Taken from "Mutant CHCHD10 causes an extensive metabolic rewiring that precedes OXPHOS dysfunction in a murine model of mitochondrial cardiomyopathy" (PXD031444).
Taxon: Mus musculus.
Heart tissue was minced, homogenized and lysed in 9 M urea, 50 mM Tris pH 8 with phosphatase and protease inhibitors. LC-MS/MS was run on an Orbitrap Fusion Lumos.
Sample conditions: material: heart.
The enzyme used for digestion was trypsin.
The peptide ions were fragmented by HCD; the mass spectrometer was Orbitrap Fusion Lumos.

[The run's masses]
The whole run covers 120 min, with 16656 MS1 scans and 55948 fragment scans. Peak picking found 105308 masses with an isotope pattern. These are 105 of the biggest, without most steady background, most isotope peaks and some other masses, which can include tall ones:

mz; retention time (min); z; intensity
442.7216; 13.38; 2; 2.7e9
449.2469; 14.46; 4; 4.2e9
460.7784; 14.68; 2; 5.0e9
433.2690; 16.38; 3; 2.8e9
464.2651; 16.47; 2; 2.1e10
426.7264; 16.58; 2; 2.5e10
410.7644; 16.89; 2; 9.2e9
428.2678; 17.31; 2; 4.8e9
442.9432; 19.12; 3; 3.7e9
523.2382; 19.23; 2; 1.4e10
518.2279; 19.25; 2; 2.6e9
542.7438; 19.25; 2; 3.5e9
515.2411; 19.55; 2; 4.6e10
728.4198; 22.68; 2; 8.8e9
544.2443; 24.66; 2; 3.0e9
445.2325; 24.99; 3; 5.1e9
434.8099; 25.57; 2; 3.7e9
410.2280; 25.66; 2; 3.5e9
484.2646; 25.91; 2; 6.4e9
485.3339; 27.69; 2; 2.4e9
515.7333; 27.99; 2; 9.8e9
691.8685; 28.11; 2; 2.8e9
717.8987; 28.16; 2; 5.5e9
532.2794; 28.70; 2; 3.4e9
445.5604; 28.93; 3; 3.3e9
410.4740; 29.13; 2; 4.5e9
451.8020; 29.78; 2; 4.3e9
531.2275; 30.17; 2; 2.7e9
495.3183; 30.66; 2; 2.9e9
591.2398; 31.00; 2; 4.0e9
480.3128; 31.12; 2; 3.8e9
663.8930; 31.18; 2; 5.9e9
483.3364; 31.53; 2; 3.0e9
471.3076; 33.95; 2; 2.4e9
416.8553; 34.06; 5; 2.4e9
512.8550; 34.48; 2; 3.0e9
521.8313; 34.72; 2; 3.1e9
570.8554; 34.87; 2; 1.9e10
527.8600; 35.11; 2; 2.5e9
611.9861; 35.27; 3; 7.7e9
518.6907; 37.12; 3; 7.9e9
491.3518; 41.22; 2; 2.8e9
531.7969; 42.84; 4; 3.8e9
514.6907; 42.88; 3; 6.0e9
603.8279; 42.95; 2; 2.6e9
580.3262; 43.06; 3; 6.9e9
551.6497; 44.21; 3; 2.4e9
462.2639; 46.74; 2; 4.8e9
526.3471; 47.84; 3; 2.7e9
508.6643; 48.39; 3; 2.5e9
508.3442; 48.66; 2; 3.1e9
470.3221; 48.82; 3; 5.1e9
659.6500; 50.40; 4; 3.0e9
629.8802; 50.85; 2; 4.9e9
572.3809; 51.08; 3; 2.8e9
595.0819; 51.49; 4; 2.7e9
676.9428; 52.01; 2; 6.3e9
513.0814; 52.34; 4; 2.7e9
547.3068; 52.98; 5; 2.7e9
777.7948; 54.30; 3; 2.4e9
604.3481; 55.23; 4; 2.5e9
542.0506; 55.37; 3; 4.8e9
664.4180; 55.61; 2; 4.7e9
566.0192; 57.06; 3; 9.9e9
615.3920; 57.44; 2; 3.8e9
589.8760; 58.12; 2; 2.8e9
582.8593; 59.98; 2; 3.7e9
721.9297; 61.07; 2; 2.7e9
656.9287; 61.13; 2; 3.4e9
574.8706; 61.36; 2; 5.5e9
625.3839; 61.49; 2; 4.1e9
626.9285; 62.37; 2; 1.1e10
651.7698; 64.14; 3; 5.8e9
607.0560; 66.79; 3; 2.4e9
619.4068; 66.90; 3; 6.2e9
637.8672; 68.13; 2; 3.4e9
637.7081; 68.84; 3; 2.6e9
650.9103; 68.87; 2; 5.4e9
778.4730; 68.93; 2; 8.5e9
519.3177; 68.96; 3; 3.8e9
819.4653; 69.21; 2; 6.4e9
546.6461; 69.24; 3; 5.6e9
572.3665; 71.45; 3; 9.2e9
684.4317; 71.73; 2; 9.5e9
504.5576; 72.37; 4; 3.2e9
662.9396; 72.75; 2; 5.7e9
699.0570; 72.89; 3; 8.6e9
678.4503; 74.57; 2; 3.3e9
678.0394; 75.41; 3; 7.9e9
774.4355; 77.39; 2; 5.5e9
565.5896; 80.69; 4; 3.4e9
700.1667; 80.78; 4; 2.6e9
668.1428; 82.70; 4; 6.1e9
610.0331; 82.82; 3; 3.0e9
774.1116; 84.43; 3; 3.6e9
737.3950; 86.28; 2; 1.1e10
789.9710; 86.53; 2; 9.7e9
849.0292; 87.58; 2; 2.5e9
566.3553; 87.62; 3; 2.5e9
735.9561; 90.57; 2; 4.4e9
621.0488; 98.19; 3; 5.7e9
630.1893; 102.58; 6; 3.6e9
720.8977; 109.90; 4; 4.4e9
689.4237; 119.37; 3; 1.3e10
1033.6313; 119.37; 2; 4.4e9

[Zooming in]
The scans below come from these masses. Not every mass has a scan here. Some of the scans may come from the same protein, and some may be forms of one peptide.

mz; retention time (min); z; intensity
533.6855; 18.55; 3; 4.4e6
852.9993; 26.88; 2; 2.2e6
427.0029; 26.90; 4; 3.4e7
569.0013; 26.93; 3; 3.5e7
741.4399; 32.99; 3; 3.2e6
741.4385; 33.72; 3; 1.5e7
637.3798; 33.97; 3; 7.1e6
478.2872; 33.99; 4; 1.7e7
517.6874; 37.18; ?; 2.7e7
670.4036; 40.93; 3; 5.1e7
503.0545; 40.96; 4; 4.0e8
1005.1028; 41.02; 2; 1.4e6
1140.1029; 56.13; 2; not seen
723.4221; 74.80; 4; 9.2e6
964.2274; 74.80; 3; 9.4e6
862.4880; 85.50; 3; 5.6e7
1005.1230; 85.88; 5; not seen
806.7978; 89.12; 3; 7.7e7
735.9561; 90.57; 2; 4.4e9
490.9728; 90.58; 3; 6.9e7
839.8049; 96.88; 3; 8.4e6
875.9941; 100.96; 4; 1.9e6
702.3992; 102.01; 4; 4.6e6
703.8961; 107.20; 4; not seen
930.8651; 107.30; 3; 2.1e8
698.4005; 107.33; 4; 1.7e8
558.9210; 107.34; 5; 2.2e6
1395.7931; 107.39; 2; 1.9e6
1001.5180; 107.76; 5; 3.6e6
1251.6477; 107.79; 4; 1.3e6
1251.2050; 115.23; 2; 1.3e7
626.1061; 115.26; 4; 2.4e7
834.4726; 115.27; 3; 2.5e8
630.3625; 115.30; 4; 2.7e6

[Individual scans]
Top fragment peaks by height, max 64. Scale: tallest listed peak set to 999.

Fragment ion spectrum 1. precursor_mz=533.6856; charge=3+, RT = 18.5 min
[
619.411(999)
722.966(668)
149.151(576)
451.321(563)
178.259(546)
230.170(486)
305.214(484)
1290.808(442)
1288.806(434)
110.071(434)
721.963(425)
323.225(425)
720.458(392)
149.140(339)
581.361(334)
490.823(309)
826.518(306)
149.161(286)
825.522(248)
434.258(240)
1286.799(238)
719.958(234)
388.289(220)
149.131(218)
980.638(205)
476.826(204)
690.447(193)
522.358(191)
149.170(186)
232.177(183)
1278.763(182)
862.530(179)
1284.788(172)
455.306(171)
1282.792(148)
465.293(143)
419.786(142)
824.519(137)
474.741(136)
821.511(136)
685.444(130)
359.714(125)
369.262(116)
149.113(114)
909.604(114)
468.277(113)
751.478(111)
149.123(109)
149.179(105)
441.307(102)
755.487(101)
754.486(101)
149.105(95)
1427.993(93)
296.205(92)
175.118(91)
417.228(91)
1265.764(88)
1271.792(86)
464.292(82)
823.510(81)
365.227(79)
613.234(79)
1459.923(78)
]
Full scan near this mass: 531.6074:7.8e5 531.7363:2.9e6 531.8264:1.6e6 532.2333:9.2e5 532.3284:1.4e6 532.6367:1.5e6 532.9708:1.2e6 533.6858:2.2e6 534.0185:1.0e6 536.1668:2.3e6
Possible identities:
1. [+304.2071]-ATK[+304.2071]APAK[+304.2071] - 95%
From: Arginine/serine-rich protein PNISR (Pnisr, A2AJT4)
Peak labels:
| m/z | ion |
|---|---|
| 305.214 | intact tag |
| 451.321 | y1 |
| 455.306 | b3^2 |
| 490.823 | b4^2 |
| 522.358 | y2 |
| 619.411 | y3 |
| 690.447 | y4 |
| 909.604 | b3 |
| 980.638 | b4 |

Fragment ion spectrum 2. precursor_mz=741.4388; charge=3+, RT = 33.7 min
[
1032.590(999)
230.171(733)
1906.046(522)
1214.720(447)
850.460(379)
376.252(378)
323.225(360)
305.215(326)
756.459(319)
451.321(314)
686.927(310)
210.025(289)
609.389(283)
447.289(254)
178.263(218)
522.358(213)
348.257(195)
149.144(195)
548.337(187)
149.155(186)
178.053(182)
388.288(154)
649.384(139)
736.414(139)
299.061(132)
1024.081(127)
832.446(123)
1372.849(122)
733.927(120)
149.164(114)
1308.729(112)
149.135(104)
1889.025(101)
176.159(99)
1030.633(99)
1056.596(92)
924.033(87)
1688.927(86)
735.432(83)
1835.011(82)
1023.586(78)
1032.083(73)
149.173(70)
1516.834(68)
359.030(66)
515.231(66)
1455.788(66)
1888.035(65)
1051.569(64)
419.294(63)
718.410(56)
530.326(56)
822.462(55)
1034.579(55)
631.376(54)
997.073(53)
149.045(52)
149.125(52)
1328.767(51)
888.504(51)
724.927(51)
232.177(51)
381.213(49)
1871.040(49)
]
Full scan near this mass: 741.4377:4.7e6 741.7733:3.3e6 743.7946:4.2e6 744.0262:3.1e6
Possible identities:
1. [+304.2071]-AATTSNPSK[+304.2071]FSAK[+304.2071] - 99%
From: Cysteine and glycine-rich protein 3 (Csrp3, P50462)
Peak labels:
| m/z | ion |
|---|---|
| 305.215 | intact tag |
| 348.257 | a1 |
| 376.252 | b1 |
| 419.294 | a2 |
| 447.289 | b2 |
| 451.321 | y1 |
| 522.358 | y2 |
| 530.326 | b3-H2O |
| 548.337 | b3 |
| 609.389 | y3 |
| 631.376 | b4-H2O |
| 649.384 | b4 |
| 686.927 | y7^2 |
| 718.410 | b5-H2O |
| 724.927 | b9-H2O^2 |
| 733.927 | b9^2 |
| 735.432 | parent-H2O^3 |
| 736.414 | b5 |
| 756.459 | y4 |
| 822.462 | a6 |
| 832.446 | b6-H2O |
| 850.460 | b6 |
| 888.504 | y11^2 |
| 924.033 | y12^2 |
| 1372.849 | y7 |

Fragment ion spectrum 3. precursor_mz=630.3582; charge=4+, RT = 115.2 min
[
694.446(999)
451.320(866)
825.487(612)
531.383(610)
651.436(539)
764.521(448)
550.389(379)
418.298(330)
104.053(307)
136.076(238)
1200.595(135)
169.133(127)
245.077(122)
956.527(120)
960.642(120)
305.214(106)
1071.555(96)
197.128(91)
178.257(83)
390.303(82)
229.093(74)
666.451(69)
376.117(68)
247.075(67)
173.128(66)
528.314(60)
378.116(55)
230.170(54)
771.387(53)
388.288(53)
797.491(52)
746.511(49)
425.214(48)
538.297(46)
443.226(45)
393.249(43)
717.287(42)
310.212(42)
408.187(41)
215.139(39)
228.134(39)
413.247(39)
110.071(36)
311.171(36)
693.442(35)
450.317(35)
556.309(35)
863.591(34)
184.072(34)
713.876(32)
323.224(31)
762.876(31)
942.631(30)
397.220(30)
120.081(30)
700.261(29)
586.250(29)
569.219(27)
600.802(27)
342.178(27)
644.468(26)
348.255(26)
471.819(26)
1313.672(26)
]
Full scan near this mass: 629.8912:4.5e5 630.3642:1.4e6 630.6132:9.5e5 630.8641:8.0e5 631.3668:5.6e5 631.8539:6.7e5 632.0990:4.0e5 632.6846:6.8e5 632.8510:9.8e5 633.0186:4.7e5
Possible identities:
1. [+304.2071]-ILYMMDEINNP[+15.9949]VLTVK[+304.2071] selected as M+1 - 99%
From: Cytochrome c oxidase subunit 2 (Mtco2, P00405)
Peak labels:
| m/z | ion |
|---|---|
| 104.053 | Imm-M |
| 136.076 | Imm-Y |
| 197.128 | LT-H2O internal |
| 215.139 | LT internal |
| 228.134 | IN internal |
| 229.093 | NN internal |
| 245.077 | DE internal |
| 247.075 | MD internal |
| 305.214 | intact tag |
| 342.178 | INN internal |
| 376.117 | MDE internal |
| 378.116 | MMD internal |
| 390.303 | a1 |
| 418.298 | b1 |
| 451.320 | y1 |
| 531.383 | b2 |
| 550.389 | y2 |
| 651.436 | y3 |
| 666.451 | a3 |
| 694.446 | b3 |
| 746.511 | y4-H2O |
| 764.521 | y4 |
| 797.491 | a4 |
| 825.487 | b4 |
| 863.591 | y5 |
| 956.527 | b5 |
| 1071.555 | b6 |
| 1200.595 | b7 |
| 1313.672 | b8 |

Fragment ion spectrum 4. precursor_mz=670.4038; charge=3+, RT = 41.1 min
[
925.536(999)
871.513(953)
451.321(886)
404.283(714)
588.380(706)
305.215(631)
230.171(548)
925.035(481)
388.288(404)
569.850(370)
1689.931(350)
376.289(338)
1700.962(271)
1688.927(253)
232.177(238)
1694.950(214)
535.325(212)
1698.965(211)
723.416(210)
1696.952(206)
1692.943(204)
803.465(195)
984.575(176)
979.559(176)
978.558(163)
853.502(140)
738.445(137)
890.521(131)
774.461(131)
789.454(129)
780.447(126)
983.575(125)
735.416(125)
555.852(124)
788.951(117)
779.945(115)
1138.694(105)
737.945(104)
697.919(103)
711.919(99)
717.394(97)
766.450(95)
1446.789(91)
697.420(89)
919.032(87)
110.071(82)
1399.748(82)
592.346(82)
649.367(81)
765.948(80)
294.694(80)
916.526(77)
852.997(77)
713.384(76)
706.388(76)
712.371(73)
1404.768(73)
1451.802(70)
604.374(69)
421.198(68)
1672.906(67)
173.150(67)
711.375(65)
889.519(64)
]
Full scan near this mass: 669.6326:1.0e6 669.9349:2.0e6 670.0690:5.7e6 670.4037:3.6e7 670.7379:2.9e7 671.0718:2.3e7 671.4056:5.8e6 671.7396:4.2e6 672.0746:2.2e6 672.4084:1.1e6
Possible identities:
1. [+304.2071]-VMGGGK[+304.2071]PWHK[+304.2071] - 99%
From: Cysteine and glycine-rich protein 3 (Csrp3, P50462)
Peak labels:
| m/z | ion |
|---|---|
| 110.071 | Imm-H |
| 294.694 | y2^2 |
| 305.215 | intact tag |
| 376.289 | a1 |
| 404.283 | b1 |
| 421.198 | PWH internal |
| 451.321 | y1 |
| 535.325 | b2 |
| 569.850 | b6^2 |
| 588.380 | y2 |
| 592.346 | b3 |
| 604.374 | GGGK[+304.2071] internal |
| 649.367 | b4 |
| 706.388 | b5 |
| 737.945 | y8^2 |
| 738.445 | y8^2 13C |
| 774.461 | y3 |
| 779.945 | b9^2 |
| 780.447 | b9^2 13C |
| 803.465 | y9^2 |
| 853.502 | y4-H2O |
| 871.513 | y4 |
| 1138.694 | b6 |

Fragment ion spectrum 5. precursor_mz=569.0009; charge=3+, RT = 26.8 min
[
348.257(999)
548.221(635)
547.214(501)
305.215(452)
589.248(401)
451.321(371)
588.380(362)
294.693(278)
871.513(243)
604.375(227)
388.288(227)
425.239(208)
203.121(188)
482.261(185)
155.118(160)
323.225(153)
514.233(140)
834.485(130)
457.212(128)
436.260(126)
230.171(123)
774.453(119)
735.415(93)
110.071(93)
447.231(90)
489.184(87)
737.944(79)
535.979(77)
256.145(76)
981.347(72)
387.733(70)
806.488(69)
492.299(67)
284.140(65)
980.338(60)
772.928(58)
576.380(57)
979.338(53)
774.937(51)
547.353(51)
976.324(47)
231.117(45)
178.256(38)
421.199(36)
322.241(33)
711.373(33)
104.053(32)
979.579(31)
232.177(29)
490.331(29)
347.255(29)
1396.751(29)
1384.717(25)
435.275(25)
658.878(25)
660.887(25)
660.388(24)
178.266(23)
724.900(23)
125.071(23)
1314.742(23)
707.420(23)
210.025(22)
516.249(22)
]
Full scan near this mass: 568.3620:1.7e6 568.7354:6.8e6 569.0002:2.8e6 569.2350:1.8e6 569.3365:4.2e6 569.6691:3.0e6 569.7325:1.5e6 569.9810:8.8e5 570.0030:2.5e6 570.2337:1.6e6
Against scan 4, this peptide measures about 304.21 Da lighter. Recurring here: that scan's y1, y2, y2^2, y3, y4 and y8^2. Moved by the same mass: that scan's b2 to 231.117, b6 to 834.485.
Possible identities:
1. VMGGGK[+304.2071]PWHK[+304.2071] - 99%
From: Cysteine and glycine-rich protein 3 (Csrp3, P50462)
Peak labels:
| m/z | ion |
|---|---|
| 104.053 | Imm-M |
| 110.071 | Imm-H |
| 203.121 | a2 |
| 231.117 | b2 |
| 294.693 | y2^2 |
| 305.215 | intact tag |
| 387.733 | y3^2 |
| 421.199 | PWH internal |
| 436.260 | y4^2 |
| 451.321 | y1 |
| 492.299 | y8^3 |
| 535.979 | y9^3 |
| 547.353 | GGK[+304.2071] internal |
| 588.380 | y2 |
| 604.375 | GGGK[+304.2071] internal |
| 737.944 | y8^2 |
| 774.453 | y3 |
| 806.488 | a6 |
| 834.485 | b6 |
| 871.513 | y4 |

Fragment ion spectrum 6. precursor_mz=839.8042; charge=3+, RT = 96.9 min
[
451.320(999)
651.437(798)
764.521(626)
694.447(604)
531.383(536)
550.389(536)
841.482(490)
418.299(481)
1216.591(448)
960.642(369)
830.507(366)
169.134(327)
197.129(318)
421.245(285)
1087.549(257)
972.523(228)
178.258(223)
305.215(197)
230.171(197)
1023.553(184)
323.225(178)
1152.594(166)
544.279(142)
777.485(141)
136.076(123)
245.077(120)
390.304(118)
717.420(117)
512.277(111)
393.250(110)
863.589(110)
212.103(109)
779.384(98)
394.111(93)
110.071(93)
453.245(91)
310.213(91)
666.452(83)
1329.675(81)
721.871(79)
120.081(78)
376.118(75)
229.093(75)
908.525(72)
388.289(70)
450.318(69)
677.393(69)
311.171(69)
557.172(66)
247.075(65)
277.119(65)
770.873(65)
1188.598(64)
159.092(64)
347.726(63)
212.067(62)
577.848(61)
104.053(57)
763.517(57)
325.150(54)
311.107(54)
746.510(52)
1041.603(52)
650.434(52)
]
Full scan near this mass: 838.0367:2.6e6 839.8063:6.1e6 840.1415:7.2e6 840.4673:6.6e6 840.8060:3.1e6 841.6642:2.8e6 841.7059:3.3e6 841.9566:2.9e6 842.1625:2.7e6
Possible identities:
1. [+304.2071]-ILYM[+15.9949]MDEINNPVLTVK[+304.2071] - 99%
From: Cytochrome c oxidase subunit 2 (Mtco2, P00405)
Peak labels:
| m/z | ion |
|---|---|
| 104.053 | Imm-M |
| 136.076 | Imm-Y |
| 169.134 | PV-CO internal |
| 197.129 | PV internal |
| 212.103 | NP internal |
| 229.093 | NN internal |
| 245.077 | DE internal |
| 247.075 | MD internal |
| 305.215 | intact tag |
| 310.213 | PVL internal |
| 311.107 | YM[+15.9949] internal |
| 311.171 | NPV internal |
| 376.118 | MDE internal |
| 390.304 | a1 |
| 394.111 | M[+15.9949]MD internal |
| 418.299 | b1 |
| 451.320 | y1 |
| 531.383 | b2 |
| 550.389 | y2 |
| 557.172 | YM[+15.9949]MD internal |
| 651.437 | y3 |
| 666.452 | a3 |
| 694.447 | b3 |
| 746.510 | y4-H2O |
| 764.521 | y4 |
| 777.485 | b4-CH4SO |
| 841.482 | b4 |
| 863.589 | y5 |
| 908.525 | b5-CH4SO |
| 960.642 | y6 |
| 972.523 | b5 |
| 1023.553 | b6-CH4SO |
| 1087.549 | b6 |
| 1152.594 | b7-CH4SO |
| 1188.598 | a7 |
| 1216.591 | b7 |
| 1329.675 | b8 |

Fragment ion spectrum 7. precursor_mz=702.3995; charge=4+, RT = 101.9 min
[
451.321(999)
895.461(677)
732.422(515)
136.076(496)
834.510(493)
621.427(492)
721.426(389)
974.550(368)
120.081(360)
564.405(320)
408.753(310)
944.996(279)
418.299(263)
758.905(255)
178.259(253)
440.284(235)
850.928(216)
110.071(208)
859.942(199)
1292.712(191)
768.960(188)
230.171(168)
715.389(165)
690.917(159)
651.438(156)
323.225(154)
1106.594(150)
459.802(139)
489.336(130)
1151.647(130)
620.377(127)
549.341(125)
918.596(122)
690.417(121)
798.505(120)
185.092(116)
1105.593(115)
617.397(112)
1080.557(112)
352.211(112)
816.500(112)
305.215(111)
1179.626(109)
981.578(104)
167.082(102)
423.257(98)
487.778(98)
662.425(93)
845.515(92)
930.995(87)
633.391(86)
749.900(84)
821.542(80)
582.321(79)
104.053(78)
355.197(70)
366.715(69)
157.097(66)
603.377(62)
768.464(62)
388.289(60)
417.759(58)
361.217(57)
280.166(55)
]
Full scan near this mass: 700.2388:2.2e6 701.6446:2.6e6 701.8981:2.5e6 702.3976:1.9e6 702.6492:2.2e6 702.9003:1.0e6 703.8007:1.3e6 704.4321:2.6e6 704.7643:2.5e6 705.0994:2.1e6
Possible identities:
1. [+304.2071]-MLISSEDVLHSW[+15.9949]AVPSLGLK[+304.2071] - 90%
From: Cytochrome c oxidase subunit 2 (Mtco2, P00405)
Peak labels:
| m/z | ion |
|---|---|
| 104.053 | Imm-M |
| 110.071 | Imm-H |
| 157.097 | PS-CO internal |
| 167.082 | PS-H2O internal |
| 185.092 | PS internal |
| 305.215 | intact tag |
| 355.197 | AVPS internal |
| 451.321 | y1 |
| 459.802 | y6^2 |
| 549.341 | b2 |
| 564.405 | y2 |
| 621.427 | y3 |
| 662.425 | b3 |
| 715.389 | b10^2 |
| 749.900 | b11-H2O^2 |
| 758.905 | b11^2 |
| 821.542 | y5 |
| 859.942 | b12^2 |
| 895.461 | b13^2 |
| 918.596 | y6 |
| 944.996 | b14^2 |
| 1080.557 | b7 |
| 1179.626 | b8 |
| 1292.712 | b9 |

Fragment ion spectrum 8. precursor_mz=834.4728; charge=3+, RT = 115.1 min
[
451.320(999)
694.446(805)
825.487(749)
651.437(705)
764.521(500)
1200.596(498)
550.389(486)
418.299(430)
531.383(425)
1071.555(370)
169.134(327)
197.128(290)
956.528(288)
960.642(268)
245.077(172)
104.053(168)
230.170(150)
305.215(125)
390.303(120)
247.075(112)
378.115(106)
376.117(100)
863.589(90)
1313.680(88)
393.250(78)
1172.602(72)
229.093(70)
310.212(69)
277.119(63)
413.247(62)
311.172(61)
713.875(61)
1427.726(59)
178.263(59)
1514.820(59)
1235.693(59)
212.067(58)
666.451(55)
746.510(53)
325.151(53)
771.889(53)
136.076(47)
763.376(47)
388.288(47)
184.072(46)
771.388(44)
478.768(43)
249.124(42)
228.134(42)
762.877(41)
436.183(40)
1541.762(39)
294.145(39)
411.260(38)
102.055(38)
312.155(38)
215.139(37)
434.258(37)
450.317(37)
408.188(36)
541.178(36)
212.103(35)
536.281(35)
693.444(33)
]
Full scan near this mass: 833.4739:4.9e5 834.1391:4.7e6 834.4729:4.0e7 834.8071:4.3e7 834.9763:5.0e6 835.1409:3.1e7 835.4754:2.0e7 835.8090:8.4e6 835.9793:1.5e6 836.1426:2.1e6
Relative to scan 6, the neutral mass is about 15.99 Da lighter. Recurring here: that scan's b2, b3, y1, y2, y3, y4, y5 and y6. Moved by the same mass: that scan's b4 to 825.487, b5 to 956.528, b6 to 1071.555, b7 to 1200.596, b8 to 1313.680.
Possible identities:
1. [+304.2071]-ILYMMDEINNPVLTVK[+304.2071] - 99%
From: Cytochrome c oxidase subunit 2 (Mtco2, P00405)
Peak labels:
| m/z | ion |
|---|---|
| 102.055 | Imm-E |
| 104.053 | Imm-M |
| 136.076 | Imm-Y |
| 169.134 | PV-CO internal |
| 197.128 | PV internal |
| 212.103 | NP internal |
| 215.139 | LT internal |
| 228.134 | IN internal |
| 229.093 | NN internal |
| 245.077 | DE internal |
| 247.075 | MD internal |
| 305.215 | intact tag |
| 310.212 | PVL internal |
| 311.172 | NPV internal |
| 376.117 | MDE internal |
| 378.115 | MMD internal |
| 390.303 | a1 |
| 411.260 | PVLT internal |
| 418.299 | b1 |
| 451.320 | y1 |
| 531.383 | b2 |
| 541.178 | YMMD internal |
| 550.389 | y2 |
| 651.437 | y3 |
| 666.451 | a3 |
| 694.446 | b3 |
| 746.510 | y4-H2O |
| 764.521 | y4 |
| 825.487 | b4 |
| 863.589 | y5 |
| 956.528 | b5 |
| 960.642 | y6 |
| 1071.555 | b6 |
| 1172.602 | a7 |
| 1200.596 | b7 |
| 1313.680 | b8 |
| 1427.726 | b9 |
| 1541.762 | b10 |

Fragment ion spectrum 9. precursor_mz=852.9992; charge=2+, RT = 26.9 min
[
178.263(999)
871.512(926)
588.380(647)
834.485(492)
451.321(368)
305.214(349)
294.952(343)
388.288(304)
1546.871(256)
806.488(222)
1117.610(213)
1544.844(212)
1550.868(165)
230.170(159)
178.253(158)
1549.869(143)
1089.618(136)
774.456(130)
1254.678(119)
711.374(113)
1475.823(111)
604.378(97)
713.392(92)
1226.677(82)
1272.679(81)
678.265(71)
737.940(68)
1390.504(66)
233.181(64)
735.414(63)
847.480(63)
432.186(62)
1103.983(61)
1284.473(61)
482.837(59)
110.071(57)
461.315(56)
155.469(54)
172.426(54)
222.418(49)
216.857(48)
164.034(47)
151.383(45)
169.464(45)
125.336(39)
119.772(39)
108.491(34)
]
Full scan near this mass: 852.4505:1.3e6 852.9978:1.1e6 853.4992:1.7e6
The same neutral mass as scan 5, in a different charge state and at about the same time. Recurring here: scan 5's b6, y1, y2, y3, y4 and y8^2.
Possible identities:
1. VMGGGK[+304.2071]PWHK[+304.2071] - 99%
From: Cysteine and glycine-rich protein 3 (Csrp3, P50462)
Peak labels:
| m/z | ion |
|---|---|
| 110.071 | Imm-H |
| 305.214 | intact tag |
| 451.321 | y1 |
| 588.380 | y2 |
| 604.378 | GGGK[+304.2071] internal |
| 737.940 | y8^2 |
| 774.456 | y3 |
| 806.488 | a6 |
| 834.485 | b6 |
| 871.512 | y4 |
| 1089.618 | a8 |
| 1117.610 | b8 |
| 1226.677 | a9 |
| 1254.678 | b9 |

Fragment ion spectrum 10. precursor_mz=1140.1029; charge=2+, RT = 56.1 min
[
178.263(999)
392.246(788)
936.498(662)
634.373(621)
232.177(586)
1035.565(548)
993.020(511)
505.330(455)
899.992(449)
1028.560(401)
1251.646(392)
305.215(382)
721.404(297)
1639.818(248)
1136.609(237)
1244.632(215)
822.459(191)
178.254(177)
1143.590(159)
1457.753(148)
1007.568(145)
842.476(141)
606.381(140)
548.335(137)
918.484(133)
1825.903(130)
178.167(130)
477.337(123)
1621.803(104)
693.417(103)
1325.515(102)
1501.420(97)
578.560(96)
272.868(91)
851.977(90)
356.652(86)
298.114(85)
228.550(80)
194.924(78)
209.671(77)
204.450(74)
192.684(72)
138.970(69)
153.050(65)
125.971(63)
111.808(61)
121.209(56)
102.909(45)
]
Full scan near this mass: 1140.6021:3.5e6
Possible identities:
1. [+304.2071]-SLESTNVTDK[+304.2071]DGELY - 99%
From: Cysteine and glycine-rich protein 3 (Csrp3, P50462)
Peak labels:
| m/z | ion |
|---|---|
| 305.215 | intact tag |
| 392.246 | b1 |
| 477.337 | a2 |
| 505.330 | b2 |
| 548.335 | DK[+304.2071] internal |
| 606.381 | a3 |
| 634.373 | b3 |
| 721.404 | b4 |
| 822.459 | b5 |
| 842.476 | b10^2 |
| 899.992 | b11^2 |
| 918.484 | b6-H2O |
| 936.498 | b6 |
| 993.020 | b13^2 |
| 1007.568 | a7 |
| 1028.560 | y6 |
| 1035.565 | b7 |
| 1136.609 | b8 |
| 1143.590 | y7 |
| 1244.632 | y8 |
| 1251.646 | b9 |
| 1457.753 | y10 |

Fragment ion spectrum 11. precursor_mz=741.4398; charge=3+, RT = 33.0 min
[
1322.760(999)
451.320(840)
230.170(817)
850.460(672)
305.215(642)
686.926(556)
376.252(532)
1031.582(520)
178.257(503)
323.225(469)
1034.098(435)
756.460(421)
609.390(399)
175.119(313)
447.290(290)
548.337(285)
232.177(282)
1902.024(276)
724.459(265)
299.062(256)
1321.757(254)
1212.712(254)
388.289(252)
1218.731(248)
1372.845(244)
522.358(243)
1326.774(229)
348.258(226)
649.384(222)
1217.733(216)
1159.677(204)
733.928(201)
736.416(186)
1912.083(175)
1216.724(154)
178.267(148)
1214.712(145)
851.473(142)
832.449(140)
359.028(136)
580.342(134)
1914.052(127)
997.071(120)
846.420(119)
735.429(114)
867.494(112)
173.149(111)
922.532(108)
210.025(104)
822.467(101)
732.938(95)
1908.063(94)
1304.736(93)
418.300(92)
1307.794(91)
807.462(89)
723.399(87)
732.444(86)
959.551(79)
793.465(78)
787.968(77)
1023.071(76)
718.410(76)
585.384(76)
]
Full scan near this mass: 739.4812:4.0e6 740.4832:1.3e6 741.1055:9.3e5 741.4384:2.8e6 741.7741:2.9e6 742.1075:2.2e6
Same precursor as scan 2. Recurring here: scan 2's b6, b9^2, y1, y2, y3, y4, y7 and y7^2.
Possible identities:
1. [+304.2071]-AATTSNPSK[+304.2071]FSAK[+304.2071] - 99%
From: Cysteine and glycine-rich protein 3 (Csrp3, P50462)
Peak labels:
| m/z | ion |
|---|---|
| 305.215 | intact tag |
| 348.258 | a1 |
| 376.252 | b1 |
| 447.290 | b2 |
| 451.320 | y1 |
| 522.358 | y2 |
| 548.337 | b3 |
| 609.390 | y3 |
| 649.384 | b4 |
| 686.926 | y7^2 |
| 718.410 | b5-H2O |
| 733.928 | b9^2 |
| 735.429 | parent-H2O^3 |
| 736.416 | b5 |
| 756.460 | y4 |
| 807.462 | b10^2 |
| 822.467 | a6 |
| 832.449 | b6-H2O |
| 850.460 | b6 |
| 922.532 | PSK[+304.2071]FSA internal |
| 1372.845 | y7 |

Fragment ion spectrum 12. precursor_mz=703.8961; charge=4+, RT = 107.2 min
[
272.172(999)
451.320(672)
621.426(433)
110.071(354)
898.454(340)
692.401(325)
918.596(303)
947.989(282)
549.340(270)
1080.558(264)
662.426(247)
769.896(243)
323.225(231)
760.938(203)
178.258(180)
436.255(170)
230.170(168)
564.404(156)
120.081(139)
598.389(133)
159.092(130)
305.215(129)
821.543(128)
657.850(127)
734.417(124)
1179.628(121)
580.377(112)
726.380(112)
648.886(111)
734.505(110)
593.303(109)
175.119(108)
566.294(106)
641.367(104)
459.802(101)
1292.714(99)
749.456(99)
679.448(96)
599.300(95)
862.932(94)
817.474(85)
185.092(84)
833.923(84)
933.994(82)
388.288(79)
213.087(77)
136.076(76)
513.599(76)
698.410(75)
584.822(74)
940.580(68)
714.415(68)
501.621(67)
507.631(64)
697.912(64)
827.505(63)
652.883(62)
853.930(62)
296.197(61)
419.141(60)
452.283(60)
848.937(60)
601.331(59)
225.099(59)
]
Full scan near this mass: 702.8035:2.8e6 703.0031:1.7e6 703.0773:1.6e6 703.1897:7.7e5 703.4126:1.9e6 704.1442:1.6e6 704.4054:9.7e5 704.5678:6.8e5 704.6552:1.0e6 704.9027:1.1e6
Possible identities: no reliable match

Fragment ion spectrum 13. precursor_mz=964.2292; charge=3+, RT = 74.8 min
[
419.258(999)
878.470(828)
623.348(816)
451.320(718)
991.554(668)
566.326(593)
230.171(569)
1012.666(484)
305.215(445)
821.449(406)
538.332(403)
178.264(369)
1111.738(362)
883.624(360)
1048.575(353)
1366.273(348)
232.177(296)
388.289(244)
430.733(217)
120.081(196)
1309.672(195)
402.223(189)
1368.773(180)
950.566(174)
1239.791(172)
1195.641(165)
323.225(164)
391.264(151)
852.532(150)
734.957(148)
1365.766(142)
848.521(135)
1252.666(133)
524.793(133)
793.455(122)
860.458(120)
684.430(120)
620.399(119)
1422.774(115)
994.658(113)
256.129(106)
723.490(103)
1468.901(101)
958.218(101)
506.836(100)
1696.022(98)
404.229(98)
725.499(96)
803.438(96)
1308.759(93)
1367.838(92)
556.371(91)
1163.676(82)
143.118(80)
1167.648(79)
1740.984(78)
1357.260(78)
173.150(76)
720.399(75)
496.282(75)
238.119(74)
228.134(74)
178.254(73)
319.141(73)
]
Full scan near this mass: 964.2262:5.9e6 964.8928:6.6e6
Possible identities:
1. [+304.2071]-NFGPTGIGFGGLTQQVEK[+304.2071]K[+304.2071] - 99%
From: Cysteine and glycine-rich protein 3 (Csrp3, P50462)
Peak labels:
| m/z | ion |
|---|---|
| 120.081 | Imm-F |
| 228.134 | QV internal |
| 238.119 | GPT-H2O internal |
| 256.129 | GPT internal |
| 305.215 | intact tag |
| 319.141 | GFGG internal |
| 391.264 | a1 |
| 419.258 | b1 |
| 451.320 | y1 |
| 506.836 | y3^2 |
| 538.332 | a2 |
| 556.371 | y4^2 |
| 566.326 | b2 |
| 620.399 | y5^2 |
| 623.348 | b3 |
| 684.430 | y6^2 |
| 720.399 | b4 |
| 734.957 | y7^2 |
| 793.455 | a5 |
| 803.438 | b5-H2O |
| 821.449 | b5 |
| 848.521 | y10^2 |
| 860.458 | b6-H2O |
| 878.470 | b6 |
| 883.624 | y2 |
| 950.566 | y12^2 |
| 958.218 | parent-H2O^3 |
| 991.554 | b7 |
| 994.658 | y3-H2O |
| 1012.666 | y3 |
| 1048.575 | b8 |
| 1111.738 | y4 |
| 1167.648 | a9 |
| 1195.641 | b9 |
| 1239.791 | y5 |
| 1252.666 | b10 |
| 1422.774 | b12 |
| 1468.901 | y7 |
| 1696.022 | y10 |

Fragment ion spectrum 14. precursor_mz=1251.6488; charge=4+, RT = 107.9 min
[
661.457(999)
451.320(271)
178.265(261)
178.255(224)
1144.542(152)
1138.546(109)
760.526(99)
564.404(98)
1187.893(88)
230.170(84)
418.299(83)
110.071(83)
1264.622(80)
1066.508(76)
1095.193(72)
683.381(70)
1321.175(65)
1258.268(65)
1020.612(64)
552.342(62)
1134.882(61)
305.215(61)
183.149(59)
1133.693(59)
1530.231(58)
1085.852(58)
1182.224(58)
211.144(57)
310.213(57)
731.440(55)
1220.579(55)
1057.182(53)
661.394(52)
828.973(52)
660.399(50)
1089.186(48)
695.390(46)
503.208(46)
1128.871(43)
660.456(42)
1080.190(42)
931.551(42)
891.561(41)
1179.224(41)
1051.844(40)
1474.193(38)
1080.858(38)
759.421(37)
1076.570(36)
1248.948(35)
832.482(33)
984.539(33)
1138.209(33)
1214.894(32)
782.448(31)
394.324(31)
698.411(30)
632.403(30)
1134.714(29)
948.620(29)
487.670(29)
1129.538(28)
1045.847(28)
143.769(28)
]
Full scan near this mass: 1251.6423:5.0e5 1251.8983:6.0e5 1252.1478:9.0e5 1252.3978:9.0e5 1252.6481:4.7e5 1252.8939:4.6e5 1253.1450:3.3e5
Possible identities:
1. [+304.2071]-LNQATVTSNRPGLFYGQC[+57.0215]SEIC[+57.0215]GSNHSFMPIVLEMVPLK[+304.2071] - 99%
From: Cytochrome c oxidase subunit 2 (Mtco2, P00405)
Peak labels:
| m/z | ion |
|---|---|
| 110.071 | Imm-H |
| 183.149 | PI-CO internal |
| 211.144 | PI internal |
| 305.215 | intact tag |
| 310.213 | PIV internal |
| 418.299 | b1 |
| 451.320 | y1 |
| 503.208 | HSFM internal |
| 552.342 | PIVLE internal |
| 564.404 | y2 |
| 632.403 | a3 |
| 660.399 | b3 |
| 661.457 | y3 |
| 683.381 | PIVLEM internal |
| 695.390 | b10^2 |
| 731.440 | b4 |
| 760.526 | y4 |
| 828.973 | b13^2 |
| 832.482 | b5 |
| 891.561 | y5 |
| 931.551 | b6 |
| 1020.612 | y6 |
| 1076.570 | b17^2 |
| 1095.193 | b27^3 |
| 1133.693 | y7 |
| 1187.893 | b29^3 |
| 1264.622 | b20^2 |
| 1321.175 | b21^2 |
| 1530.231 | b25^2 |

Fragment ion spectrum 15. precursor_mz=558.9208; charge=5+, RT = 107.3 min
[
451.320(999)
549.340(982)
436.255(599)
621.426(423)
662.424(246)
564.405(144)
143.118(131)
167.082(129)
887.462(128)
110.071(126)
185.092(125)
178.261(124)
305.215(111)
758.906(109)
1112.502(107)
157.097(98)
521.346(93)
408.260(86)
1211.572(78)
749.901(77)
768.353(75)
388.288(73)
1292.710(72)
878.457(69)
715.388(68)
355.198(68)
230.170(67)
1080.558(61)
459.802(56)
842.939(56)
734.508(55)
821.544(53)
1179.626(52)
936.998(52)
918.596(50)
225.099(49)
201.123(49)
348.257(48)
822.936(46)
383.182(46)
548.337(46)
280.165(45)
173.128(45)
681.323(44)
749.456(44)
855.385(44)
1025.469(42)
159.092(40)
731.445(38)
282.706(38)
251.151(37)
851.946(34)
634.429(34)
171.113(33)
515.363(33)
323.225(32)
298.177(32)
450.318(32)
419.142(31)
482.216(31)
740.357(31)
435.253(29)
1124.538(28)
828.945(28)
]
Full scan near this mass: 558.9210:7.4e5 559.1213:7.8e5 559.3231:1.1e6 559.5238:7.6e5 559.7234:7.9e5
Relative to scan 7, this peptide measures about 16.00 Da lighter. The peaks in common include scan 7's b10^2, b11^2, y1, y2, y3, y5, y6 and y6^2. Shifted by that mass, divided by the ion's charge: that scan's b12^2 to 851.946, b13^2 to 887.462, b14^2 to 936.998.
Possible identities:
1. [+304.2071]-MLISSEDVLHSWAVPSLGLK[+304.2071] - 99%
From: Cytochrome c oxidase subunit 2 (Mtco2, P00405)
Peak labels:
| m/z | ion |
|---|---|
| 110.071 | Imm-H |
| 143.118 | AV-CO internal |
| 157.097 | PS-CO internal |
| 159.092 | Imm-W |
| 167.082 | PS-H2O internal |
| 171.113 | AV internal |
| 173.128 | IS-CO internal |
| 185.092 | PS internal |
| 201.123 | IS internal |
| 225.099 | HS internal |
| 251.151 | LH internal |
| 280.165 | PSL-H2O internal |
| 282.706 | y2^2 |
| 298.177 | PSL internal |
| 305.215 | intact tag |
| 355.198 | AVPS internal |
| 408.260 | a1 |
| 419.142 | SSED internal |
| 436.255 | b1 |
| 451.320 | y1 |
| 459.802 | y6^2 |
| 482.216 | HSWA internal |
| 521.346 | a2 |
| 549.340 | b2 |
| 564.405 | y2 |
| 621.426 | y3 |
| 634.429 | a3 |
| 662.424 | b3 |
| 715.388 | b10^2 |
| 731.445 | b4-H2O |
| 734.508 | y4 |
| 749.456 | b4 |
| 749.901 | b11-H2O^2 |
| 758.906 | b11^2 |
| 821.544 | y5 |
| 842.939 | b12-H2O^2 |
| 851.946 | b12^2 |
| 878.457 | b13-H2O^2 |
| 887.462 | b13^2 |
| 918.596 | y6 |
| 936.998 | b14^2 |
| 1080.558 | b7 |
| 1179.626 | b8 |
| 1292.710 | b9 |

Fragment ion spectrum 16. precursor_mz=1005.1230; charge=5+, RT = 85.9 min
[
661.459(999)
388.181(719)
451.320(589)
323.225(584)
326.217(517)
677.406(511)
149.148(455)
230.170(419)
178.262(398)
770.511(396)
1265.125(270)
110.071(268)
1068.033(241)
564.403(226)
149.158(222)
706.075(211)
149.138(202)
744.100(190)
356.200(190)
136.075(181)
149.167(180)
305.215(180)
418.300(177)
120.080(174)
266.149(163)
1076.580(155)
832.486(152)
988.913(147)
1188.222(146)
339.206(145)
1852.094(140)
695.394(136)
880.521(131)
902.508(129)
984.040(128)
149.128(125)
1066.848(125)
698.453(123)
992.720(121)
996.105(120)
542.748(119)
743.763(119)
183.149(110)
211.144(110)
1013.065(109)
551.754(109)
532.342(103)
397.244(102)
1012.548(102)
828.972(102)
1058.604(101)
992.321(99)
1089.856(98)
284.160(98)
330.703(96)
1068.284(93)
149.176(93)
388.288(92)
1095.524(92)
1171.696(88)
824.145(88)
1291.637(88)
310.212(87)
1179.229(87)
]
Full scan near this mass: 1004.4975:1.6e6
Possible identities:
1. [+304.2071]-LNQATVTSNRPGLFYGQC[+57.0215]SEIC[+57.0215]GSNHSFMPIVLEM[+15.9949]VPLK[+304.2071] selected as M+2 - 55%
2. [+304.2071]-LNQATVTSNRPGLFYGQC[+57.0215]SEIC[+57.0215]GSNHSFM[+15.9949]PIVLEMVPLK[+304.2071] selected as M+2 - 25%
The fragments leave the site open.
From: Cytochrome c oxidase subunit 2 (Mtco2, P00405), if the peptide is right
Peak labels for the first candidate:
| m/z | ion |
|---|---|
| 110.071 | Imm-H |
| 120.080 | Imm-F |
| 136.075 | Imm-Y |
| 305.215 | intact tag |
| 310.212 | PIV internal |
| 418.300 | b1 |
| 451.320 | y1 |
| 532.342 | b2 |
| 564.403 | y2 |
| 661.459 | y3 |
| 695.394 | b10^2 |
| 828.972 | b13^2 |
| 832.486 | b5 |
| 902.508 | b14^2 |
| 984.040 | b15^2 |
| 1012.548 | b16^2 |
| 1076.580 | b17^2 |

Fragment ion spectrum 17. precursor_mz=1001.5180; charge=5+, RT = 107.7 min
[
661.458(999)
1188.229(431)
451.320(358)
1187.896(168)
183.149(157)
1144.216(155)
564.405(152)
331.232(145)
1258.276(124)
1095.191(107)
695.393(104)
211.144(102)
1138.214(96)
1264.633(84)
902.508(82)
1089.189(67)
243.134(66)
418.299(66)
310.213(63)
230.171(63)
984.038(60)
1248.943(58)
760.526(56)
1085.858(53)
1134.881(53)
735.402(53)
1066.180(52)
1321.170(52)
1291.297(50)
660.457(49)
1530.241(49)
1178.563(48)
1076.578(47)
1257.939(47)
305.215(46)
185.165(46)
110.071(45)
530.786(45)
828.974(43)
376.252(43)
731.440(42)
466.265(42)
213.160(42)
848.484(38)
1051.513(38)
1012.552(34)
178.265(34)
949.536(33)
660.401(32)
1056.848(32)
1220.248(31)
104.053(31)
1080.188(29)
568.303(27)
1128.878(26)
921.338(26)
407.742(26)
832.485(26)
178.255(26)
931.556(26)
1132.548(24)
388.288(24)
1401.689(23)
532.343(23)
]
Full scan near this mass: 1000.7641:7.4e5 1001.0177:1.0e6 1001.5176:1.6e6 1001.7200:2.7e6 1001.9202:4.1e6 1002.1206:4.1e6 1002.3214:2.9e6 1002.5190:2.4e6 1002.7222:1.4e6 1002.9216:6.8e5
The same neutral mass as scan 14, in a different charge state and at about the same time. The peaks in common include that scan's b21^2, b25^2, b27^3, b29^3, y1, y2, y3 and y4.
Possible identities:
1. [+304.2071]-LNQATVTSNRPGLFYGQC[+57.0215]SEIC[+57.0215]GSNHSFMPIVLEMVPLK[+304.2071] - 99%
From: Cytochrome c oxidase subunit 2 (Mtco2, P00405)
Peak labels:
| m/z | ion |
|---|---|
| 104.053 | Imm-M |
| 110.071 | Imm-H |
| 183.149 | PI-CO internal |
| 185.165 | IV-CO internal |
| 211.144 | PI internal |
| 213.160 | IV internal |
| 243.134 | EI internal |
| 305.215 | intact tag |
| 310.213 | PIV internal |
| 331.232 | y3^2 |
| 418.299 | b1 |
| 451.320 | y1 |
| 532.343 | b2 |
| 564.405 | y2 |
| 660.401 | b3 |
| 661.458 | y3 |
| 695.393 | b10^2 |
| 731.440 | b4 |
| 735.402 | b11-NH3^2 |
| 760.526 | y4 |
| 828.974 | b13^2 |
| 832.485 | b5 |
| 902.508 | b14^2 |
| 931.556 | b6 |
| 984.038 | b15^2 |
| 1012.552 | b16^2 |
| 1066.180 | b26^3 |
| 1076.578 | b17^2 |
| 1095.191 | b27^3 |
| 1144.216 | b28^3 |
| 1187.896 | b29^3 |
| 1188.229 | b29^3 13C |
| 1220.248 | b30^3 |
| 1257.939 | b31^3 |
| 1258.276 | b31^3 13C |
| 1264.633 | b20^2 |
| 1321.170 | b21^2 |
| 1530.241 | b25^2 |

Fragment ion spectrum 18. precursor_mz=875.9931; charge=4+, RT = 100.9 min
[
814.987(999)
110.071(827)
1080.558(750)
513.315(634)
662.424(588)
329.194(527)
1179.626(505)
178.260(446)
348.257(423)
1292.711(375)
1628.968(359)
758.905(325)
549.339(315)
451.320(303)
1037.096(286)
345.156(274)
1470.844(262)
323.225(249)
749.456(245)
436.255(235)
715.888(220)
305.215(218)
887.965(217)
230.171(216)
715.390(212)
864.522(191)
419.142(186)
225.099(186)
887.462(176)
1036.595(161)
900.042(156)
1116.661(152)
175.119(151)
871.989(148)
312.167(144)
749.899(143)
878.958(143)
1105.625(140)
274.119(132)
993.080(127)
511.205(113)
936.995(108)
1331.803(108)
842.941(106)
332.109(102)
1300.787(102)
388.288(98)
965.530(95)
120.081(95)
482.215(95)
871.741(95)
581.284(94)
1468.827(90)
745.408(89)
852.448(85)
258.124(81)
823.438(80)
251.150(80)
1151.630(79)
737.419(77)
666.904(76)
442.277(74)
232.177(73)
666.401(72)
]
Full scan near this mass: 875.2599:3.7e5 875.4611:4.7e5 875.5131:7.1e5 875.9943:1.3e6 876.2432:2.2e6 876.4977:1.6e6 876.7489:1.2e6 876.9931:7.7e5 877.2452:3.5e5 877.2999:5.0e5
Compared with scan 15, the neutral mass is about 710.38 Da heavier. Shared peaks include scan 15's b4, b7, b8, b9, b10^2, b11^2, b13^2 and b14^2. Moved by the same mass, divided by the ion's charge: that scan's y3 to 1331.803 (y10 here), y6 to 1628.968 (y13 here), y6^2 to 814.987 (y13^2 here).
Possible identities:
1. [+304.2071]-MLISSEDVLHSWAVPSLGLK[+304.2071]TDAIPGR - 99%
From: Cytochrome c oxidase subunit 2 (Mtco2, P00405)
Peak labels:
| m/z | ion |
|---|---|
| 110.071 | Imm-H |
| 175.119 | y1 |
| 225.099 | HS internal |
| 251.150 | LH internal |
| 258.124 | WA internal |
| 274.119 | SW internal |
| 305.215 | intact tag |
| 312.167 | y3-NH3 |
| 329.194 | y3 |
| 332.109 | SED internal |
| 345.156 | SWA internal |
| 419.142 | SSED internal |
| 436.255 | b1 |
| 442.277 | y4 |
| 482.215 | HSWA internal |
| 513.315 | y5 |
| 549.339 | b2 |
| 662.424 | b3 |
| 666.401 | y10^2 |
| 666.904 | y10^2 13C |
| 715.390 | b10^2 |
| 715.888 | b10^2 13C |
| 749.456 | b4 |
| 749.899 | b11-H2O^2 |
| 758.905 | b11^2 |
| 814.987 | y13^2 |
| 842.941 | b12-H2O^2 |
| 864.522 | y14^2 |
| 871.741 | parent-NH3^4 |
| 871.989 | parent-NH3^4 13C |
| 887.462 | b13^2 |
| 887.965 | b13^2 13C |
| 900.042 | y15^2 |
| 936.995 | b14^2 |
| 965.530 | b6 |
| 993.080 | y16^2 |
| 1036.595 | y17^2 |
| 1037.096 | y17^2 13C |
| 1080.558 | b7 |
| 1151.630 | a8 |
| 1179.626 | b8 |
| 1292.711 | b9 |
| 1331.803 | y10 |
| 1628.968 | y13 |

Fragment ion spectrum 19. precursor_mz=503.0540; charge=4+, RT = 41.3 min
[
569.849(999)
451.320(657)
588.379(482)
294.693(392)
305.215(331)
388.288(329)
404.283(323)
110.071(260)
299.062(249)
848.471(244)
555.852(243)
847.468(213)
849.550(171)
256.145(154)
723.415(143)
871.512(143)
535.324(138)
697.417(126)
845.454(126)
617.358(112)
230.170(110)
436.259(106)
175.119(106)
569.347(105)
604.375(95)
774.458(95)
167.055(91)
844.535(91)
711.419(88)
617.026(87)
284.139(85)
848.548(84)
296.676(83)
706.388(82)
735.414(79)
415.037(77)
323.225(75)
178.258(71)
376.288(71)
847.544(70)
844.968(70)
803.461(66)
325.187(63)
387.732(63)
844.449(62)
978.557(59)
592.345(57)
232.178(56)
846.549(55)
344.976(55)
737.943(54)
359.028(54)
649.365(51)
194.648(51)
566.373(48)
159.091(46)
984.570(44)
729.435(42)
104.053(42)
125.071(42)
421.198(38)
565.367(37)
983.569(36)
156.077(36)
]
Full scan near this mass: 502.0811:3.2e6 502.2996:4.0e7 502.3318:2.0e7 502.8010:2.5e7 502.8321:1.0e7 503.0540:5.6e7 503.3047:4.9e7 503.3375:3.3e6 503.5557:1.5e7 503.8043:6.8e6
The same neutral mass as scan 4, in a different charge state and at about the same time. Recurring here: scan 4's b6^2, y1, y2, y2^2, y3, y4, y8^2 and y9^2.
Possible identities:
1. [+304.2071]-VMGGGK[+304.2071]PWHK[+304.2071] - 99%
From: Cysteine and glycine-rich protein 3 (Csrp3, P50462)
Peak labels:
| m/z | ion |
|---|---|
| 104.053 | Imm-M |
| 110.071 | Imm-H |
| 159.091 | Imm-W |
| 256.145 | PW-CO internal |
| 284.139 | PW internal |
| 294.693 | y2^2 |
| 305.215 | intact tag |
| 376.288 | a1 |
| 387.732 | y3^2 |
| 404.283 | b1 |
| 421.198 | PWH internal |
| 436.259 | y4^2 |
| 451.320 | y1 |
| 535.324 | b2 |
| 569.849 | b6^2 |
| 588.379 | y2 |
| 592.345 | b3 |
| 604.375 | GGGK[+304.2071] internal |
| 649.365 | b4 |
| 706.388 | b5 |
| 711.419 | b8^2 |
| 729.435 | y8-NH3^2 |
| 737.943 | y8^2 |
| 774.458 | y3 |
| 803.461 | y9^2 |
| 871.512 | y4 |

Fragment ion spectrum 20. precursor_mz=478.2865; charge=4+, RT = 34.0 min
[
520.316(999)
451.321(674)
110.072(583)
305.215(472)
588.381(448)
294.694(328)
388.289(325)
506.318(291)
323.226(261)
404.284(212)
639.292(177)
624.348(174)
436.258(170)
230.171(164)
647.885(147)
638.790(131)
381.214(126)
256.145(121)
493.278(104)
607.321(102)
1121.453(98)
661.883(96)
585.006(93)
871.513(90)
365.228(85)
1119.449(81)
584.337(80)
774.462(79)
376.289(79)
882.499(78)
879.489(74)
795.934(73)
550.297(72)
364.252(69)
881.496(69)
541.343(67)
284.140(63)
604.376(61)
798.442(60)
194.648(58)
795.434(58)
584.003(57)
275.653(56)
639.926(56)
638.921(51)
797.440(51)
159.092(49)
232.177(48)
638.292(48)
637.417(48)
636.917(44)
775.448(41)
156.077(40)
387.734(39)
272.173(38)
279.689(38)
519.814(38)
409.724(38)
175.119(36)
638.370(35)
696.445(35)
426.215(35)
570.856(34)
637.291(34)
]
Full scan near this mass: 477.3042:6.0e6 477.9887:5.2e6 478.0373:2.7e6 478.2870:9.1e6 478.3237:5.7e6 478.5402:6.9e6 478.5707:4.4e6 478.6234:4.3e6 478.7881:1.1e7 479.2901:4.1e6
Against scan 19, this peptide measures about 99.07 Da lighter. Shared peaks include scan 19's y1, y2, y2^2, y3, y3^2 and y4. Moved by the same mass, divided by the ion's charge: scan 19's b2 to 436.258 (b1 here), b3 to 493.278 (b2 here), b4 to 550.297 (b3 here), b5 to 607.321 (b4 here), b6^2 to 520.316 (b5^2 here).
Possible identities:
1. [+304.2071]-MGGGK[+304.2071]PWHK[+304.2071] - 99%
From: Cysteine and glycine-rich protein 3 (Csrp3, P50462)
Peak labels:
| m/z | ion |
|---|---|
| 110.072 | Imm-H |
| 159.092 | Imm-W |
| 256.145 | PW-CO internal |
| 284.140 | PW internal |
| 294.694 | y2^2 |
| 305.215 | intact tag |
| 387.734 | y3^2 |
| 436.258 | b1 |
| 451.321 | y1 |
| 493.278 | b2 |
| 520.316 | b5^2 |
| 550.297 | b3 |
| 588.381 | y2 |
| 604.376 | GGGK[+304.2071] internal |
| 607.321 | b4 |
| 661.883 | b7^2 |
| 774.462 | y3 |
| 871.513 | y4 |

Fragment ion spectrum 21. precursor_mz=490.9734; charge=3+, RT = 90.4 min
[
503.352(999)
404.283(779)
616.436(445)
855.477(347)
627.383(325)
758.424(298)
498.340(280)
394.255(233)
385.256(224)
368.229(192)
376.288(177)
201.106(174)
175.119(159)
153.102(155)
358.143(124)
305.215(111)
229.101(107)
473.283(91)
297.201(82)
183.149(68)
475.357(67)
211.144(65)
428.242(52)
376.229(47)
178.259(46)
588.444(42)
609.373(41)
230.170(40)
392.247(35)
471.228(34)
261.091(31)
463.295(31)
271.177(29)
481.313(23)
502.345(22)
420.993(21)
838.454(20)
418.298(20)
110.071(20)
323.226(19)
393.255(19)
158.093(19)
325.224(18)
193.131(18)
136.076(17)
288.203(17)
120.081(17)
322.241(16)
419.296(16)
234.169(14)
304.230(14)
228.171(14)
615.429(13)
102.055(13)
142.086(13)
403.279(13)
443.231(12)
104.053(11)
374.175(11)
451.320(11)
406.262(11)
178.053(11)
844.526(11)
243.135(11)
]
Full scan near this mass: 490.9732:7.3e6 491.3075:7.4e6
Possible identities:
1. [+304.2071]-VVLPMELPIR - 99%
From: Cytochrome c oxidase subunit 2 (Mtco2, P00405)
Peak labels:
| m/z | ion |
|---|---|
| 102.055 | Imm-E |
| 104.053 | Imm-M |
| 158.093 | y1-NH3 |
| 175.119 | y1 |
| 183.149 | LP-CO internal |
| 193.131 | y3^2 |
| 201.106 | PM-CO internal |
| 211.144 | LP internal |
| 229.101 | PM internal |
| 243.135 | EL internal |
| 261.091 | ME internal |
| 271.177 | y2-NH3 |
| 288.203 | y2 |
| 305.215 | intact tag |
| 358.143 | PME internal |
| 368.229 | y3-NH3 |
| 374.175 | MEL internal |
| 376.288 | a1 |
| 385.256 | y3 |
| 404.283 | b1 |
| 428.242 | y7^2 |
| 471.228 | LPME internal |
| 475.357 | a2 |
| 481.313 | y4-NH3 |
| 498.340 | y4 |
| 503.352 | b2 |
| 588.444 | a3 |
| 609.373 | y5-H2O |
| 616.436 | b3 |
| 627.383 | y5 |
| 758.424 | y6 |
| 838.454 | y7-NH3 |
| 844.526 | b5 |
| 855.477 | y7 |

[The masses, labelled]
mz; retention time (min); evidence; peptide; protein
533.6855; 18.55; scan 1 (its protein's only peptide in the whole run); [+304.2071]-ATK[+304.2071]APAK[+304.2071]; Pnisr (rests on one peptide)
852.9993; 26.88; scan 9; VMGGGK[+304.2071]PWHK[+304.2071]; Csrp3
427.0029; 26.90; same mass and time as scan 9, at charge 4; VMGGGK[+304.2071]PWHK[+304.2071]; Csrp3
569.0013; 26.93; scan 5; VMGGGK[+304.2071]PWHK[+304.2071]; Csrp3
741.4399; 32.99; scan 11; [+304.2071]-AATTSNPSK[+304.2071]FSAK[+304.2071]; Csrp3
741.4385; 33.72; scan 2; [+304.2071]-AATTSNPSK[+304.2071]FSAK[+304.2071]; Csrp3
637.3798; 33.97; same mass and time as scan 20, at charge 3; [+304.2071]-MGGGK[+304.2071]PWHK[+304.2071]; Csrp3
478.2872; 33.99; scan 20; [+304.2071]-MGGGK[+304.2071]PWHK[+304.2071]; Csrp3
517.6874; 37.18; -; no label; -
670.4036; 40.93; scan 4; [+304.2071]-VMGGGK[+304.2071]PWHK[+304.2071]; Csrp3
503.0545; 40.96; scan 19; [+304.2071]-VMGGGK[+304.2071]PWHK[+304.2071]; Csrp3
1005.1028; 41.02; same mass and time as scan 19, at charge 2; [+304.2071]-VMGGGK[+304.2071]PWHK[+304.2071]; Csrp3
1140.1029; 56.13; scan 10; [+304.2071]-SLESTNVTDK[+304.2071]DGELY; Csrp3
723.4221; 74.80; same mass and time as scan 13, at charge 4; [+304.2071]-NFGPTGIGFGGLTQQVEK[+304.2071]K[+304.2071]; Csrp3
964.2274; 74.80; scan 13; [+304.2071]-NFGPTGIGFGGLTQQVEK[+304.2071]K[+304.2071]; Csrp3
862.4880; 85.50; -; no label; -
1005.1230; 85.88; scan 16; [+304.2071]-LNQATVTSNRPGLFYGQC[+57.0215]SEIC[+57.0215]GSNHSFMPIVLEM[+15.9949]VPLK[+304.2071] selected as M+2 (uncertain); Mtco2, if the peptide is right
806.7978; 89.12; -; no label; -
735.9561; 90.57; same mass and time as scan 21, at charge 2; [+304.2071]-VVLPMELPIR; Mtco2
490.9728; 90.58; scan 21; [+304.2071]-VVLPMELPIR; Mtco2
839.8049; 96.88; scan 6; [+304.2071]-ILYM[+15.9949]MDEINNPVLTVK[+304.2071]; Mtco2
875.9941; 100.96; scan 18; [+304.2071]-MLISSEDVLHSWAVPSLGLK[+304.2071]TDAIPGR; Mtco2
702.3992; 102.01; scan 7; [+304.2071]-MLISSEDVLHSW[+15.9949]AVPSLGLK[+304.2071]; Mtco2
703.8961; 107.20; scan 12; no label; -
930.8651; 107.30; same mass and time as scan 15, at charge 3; [+304.2071]-MLISSEDVLHSWAVPSLGLK[+304.2071]; Mtco2
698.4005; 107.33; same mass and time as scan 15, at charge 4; [+304.2071]-MLISSEDVLHSWAVPSLGLK[+304.2071]; Mtco2
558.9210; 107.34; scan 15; [+304.2071]-MLISSEDVLHSWAVPSLGLK[+304.2071]; Mtco2
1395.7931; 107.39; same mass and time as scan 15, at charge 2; [+304.2071]-MLISSEDVLHSWAVPSLGLK[+304.2071]; Mtco2
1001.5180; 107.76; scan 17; [+304.2071]-LNQATVTSNRPGLFYGQC[+57.0215]SEIC[+57.0215]GSNHSFMPIVLEMVPLK[+304.2071]; Mtco2
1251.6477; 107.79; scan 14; [+304.2071]-LNQATVTSNRPGLFYGQC[+57.0215]SEIC[+57.0215]GSNHSFMPIVLEMVPLK[+304.2071]; Mtco2
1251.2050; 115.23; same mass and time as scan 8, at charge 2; [+304.2071]-ILYMMDEINNPVLTVK[+304.2071]; Mtco2
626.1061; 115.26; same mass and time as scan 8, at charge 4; [+304.2071]-ILYMMDEINNPVLTVK[+304.2071]; Mtco2
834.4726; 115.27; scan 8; [+304.2071]-ILYMMDEINNPVLTVK[+304.2071]; Mtco2
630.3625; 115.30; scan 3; [+304.2071]-ILYMMDEINNP[+15.9949]VLTVK[+304.2071] selected as M+1; Mtco2

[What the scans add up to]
- Scans 2, 4, 5, 9, 10, 11, 13, 19 and 20: 5 peptides of Cysteine and glycine-rich protein 3 (Csrp3, P50462). These scans cover residues 101-113, 133-142, 153-167 and 175-193 of its 194 residues.
- Scans 3, 6, 7, 8, 14, 15, 17, 18 and 21: 5 peptides of Cytochrome c oxidase subunit 2 (Mtco2, P00405). These scans cover residues 83-98 and 142-217 of its 227 residues. Scan 16 may belong here too.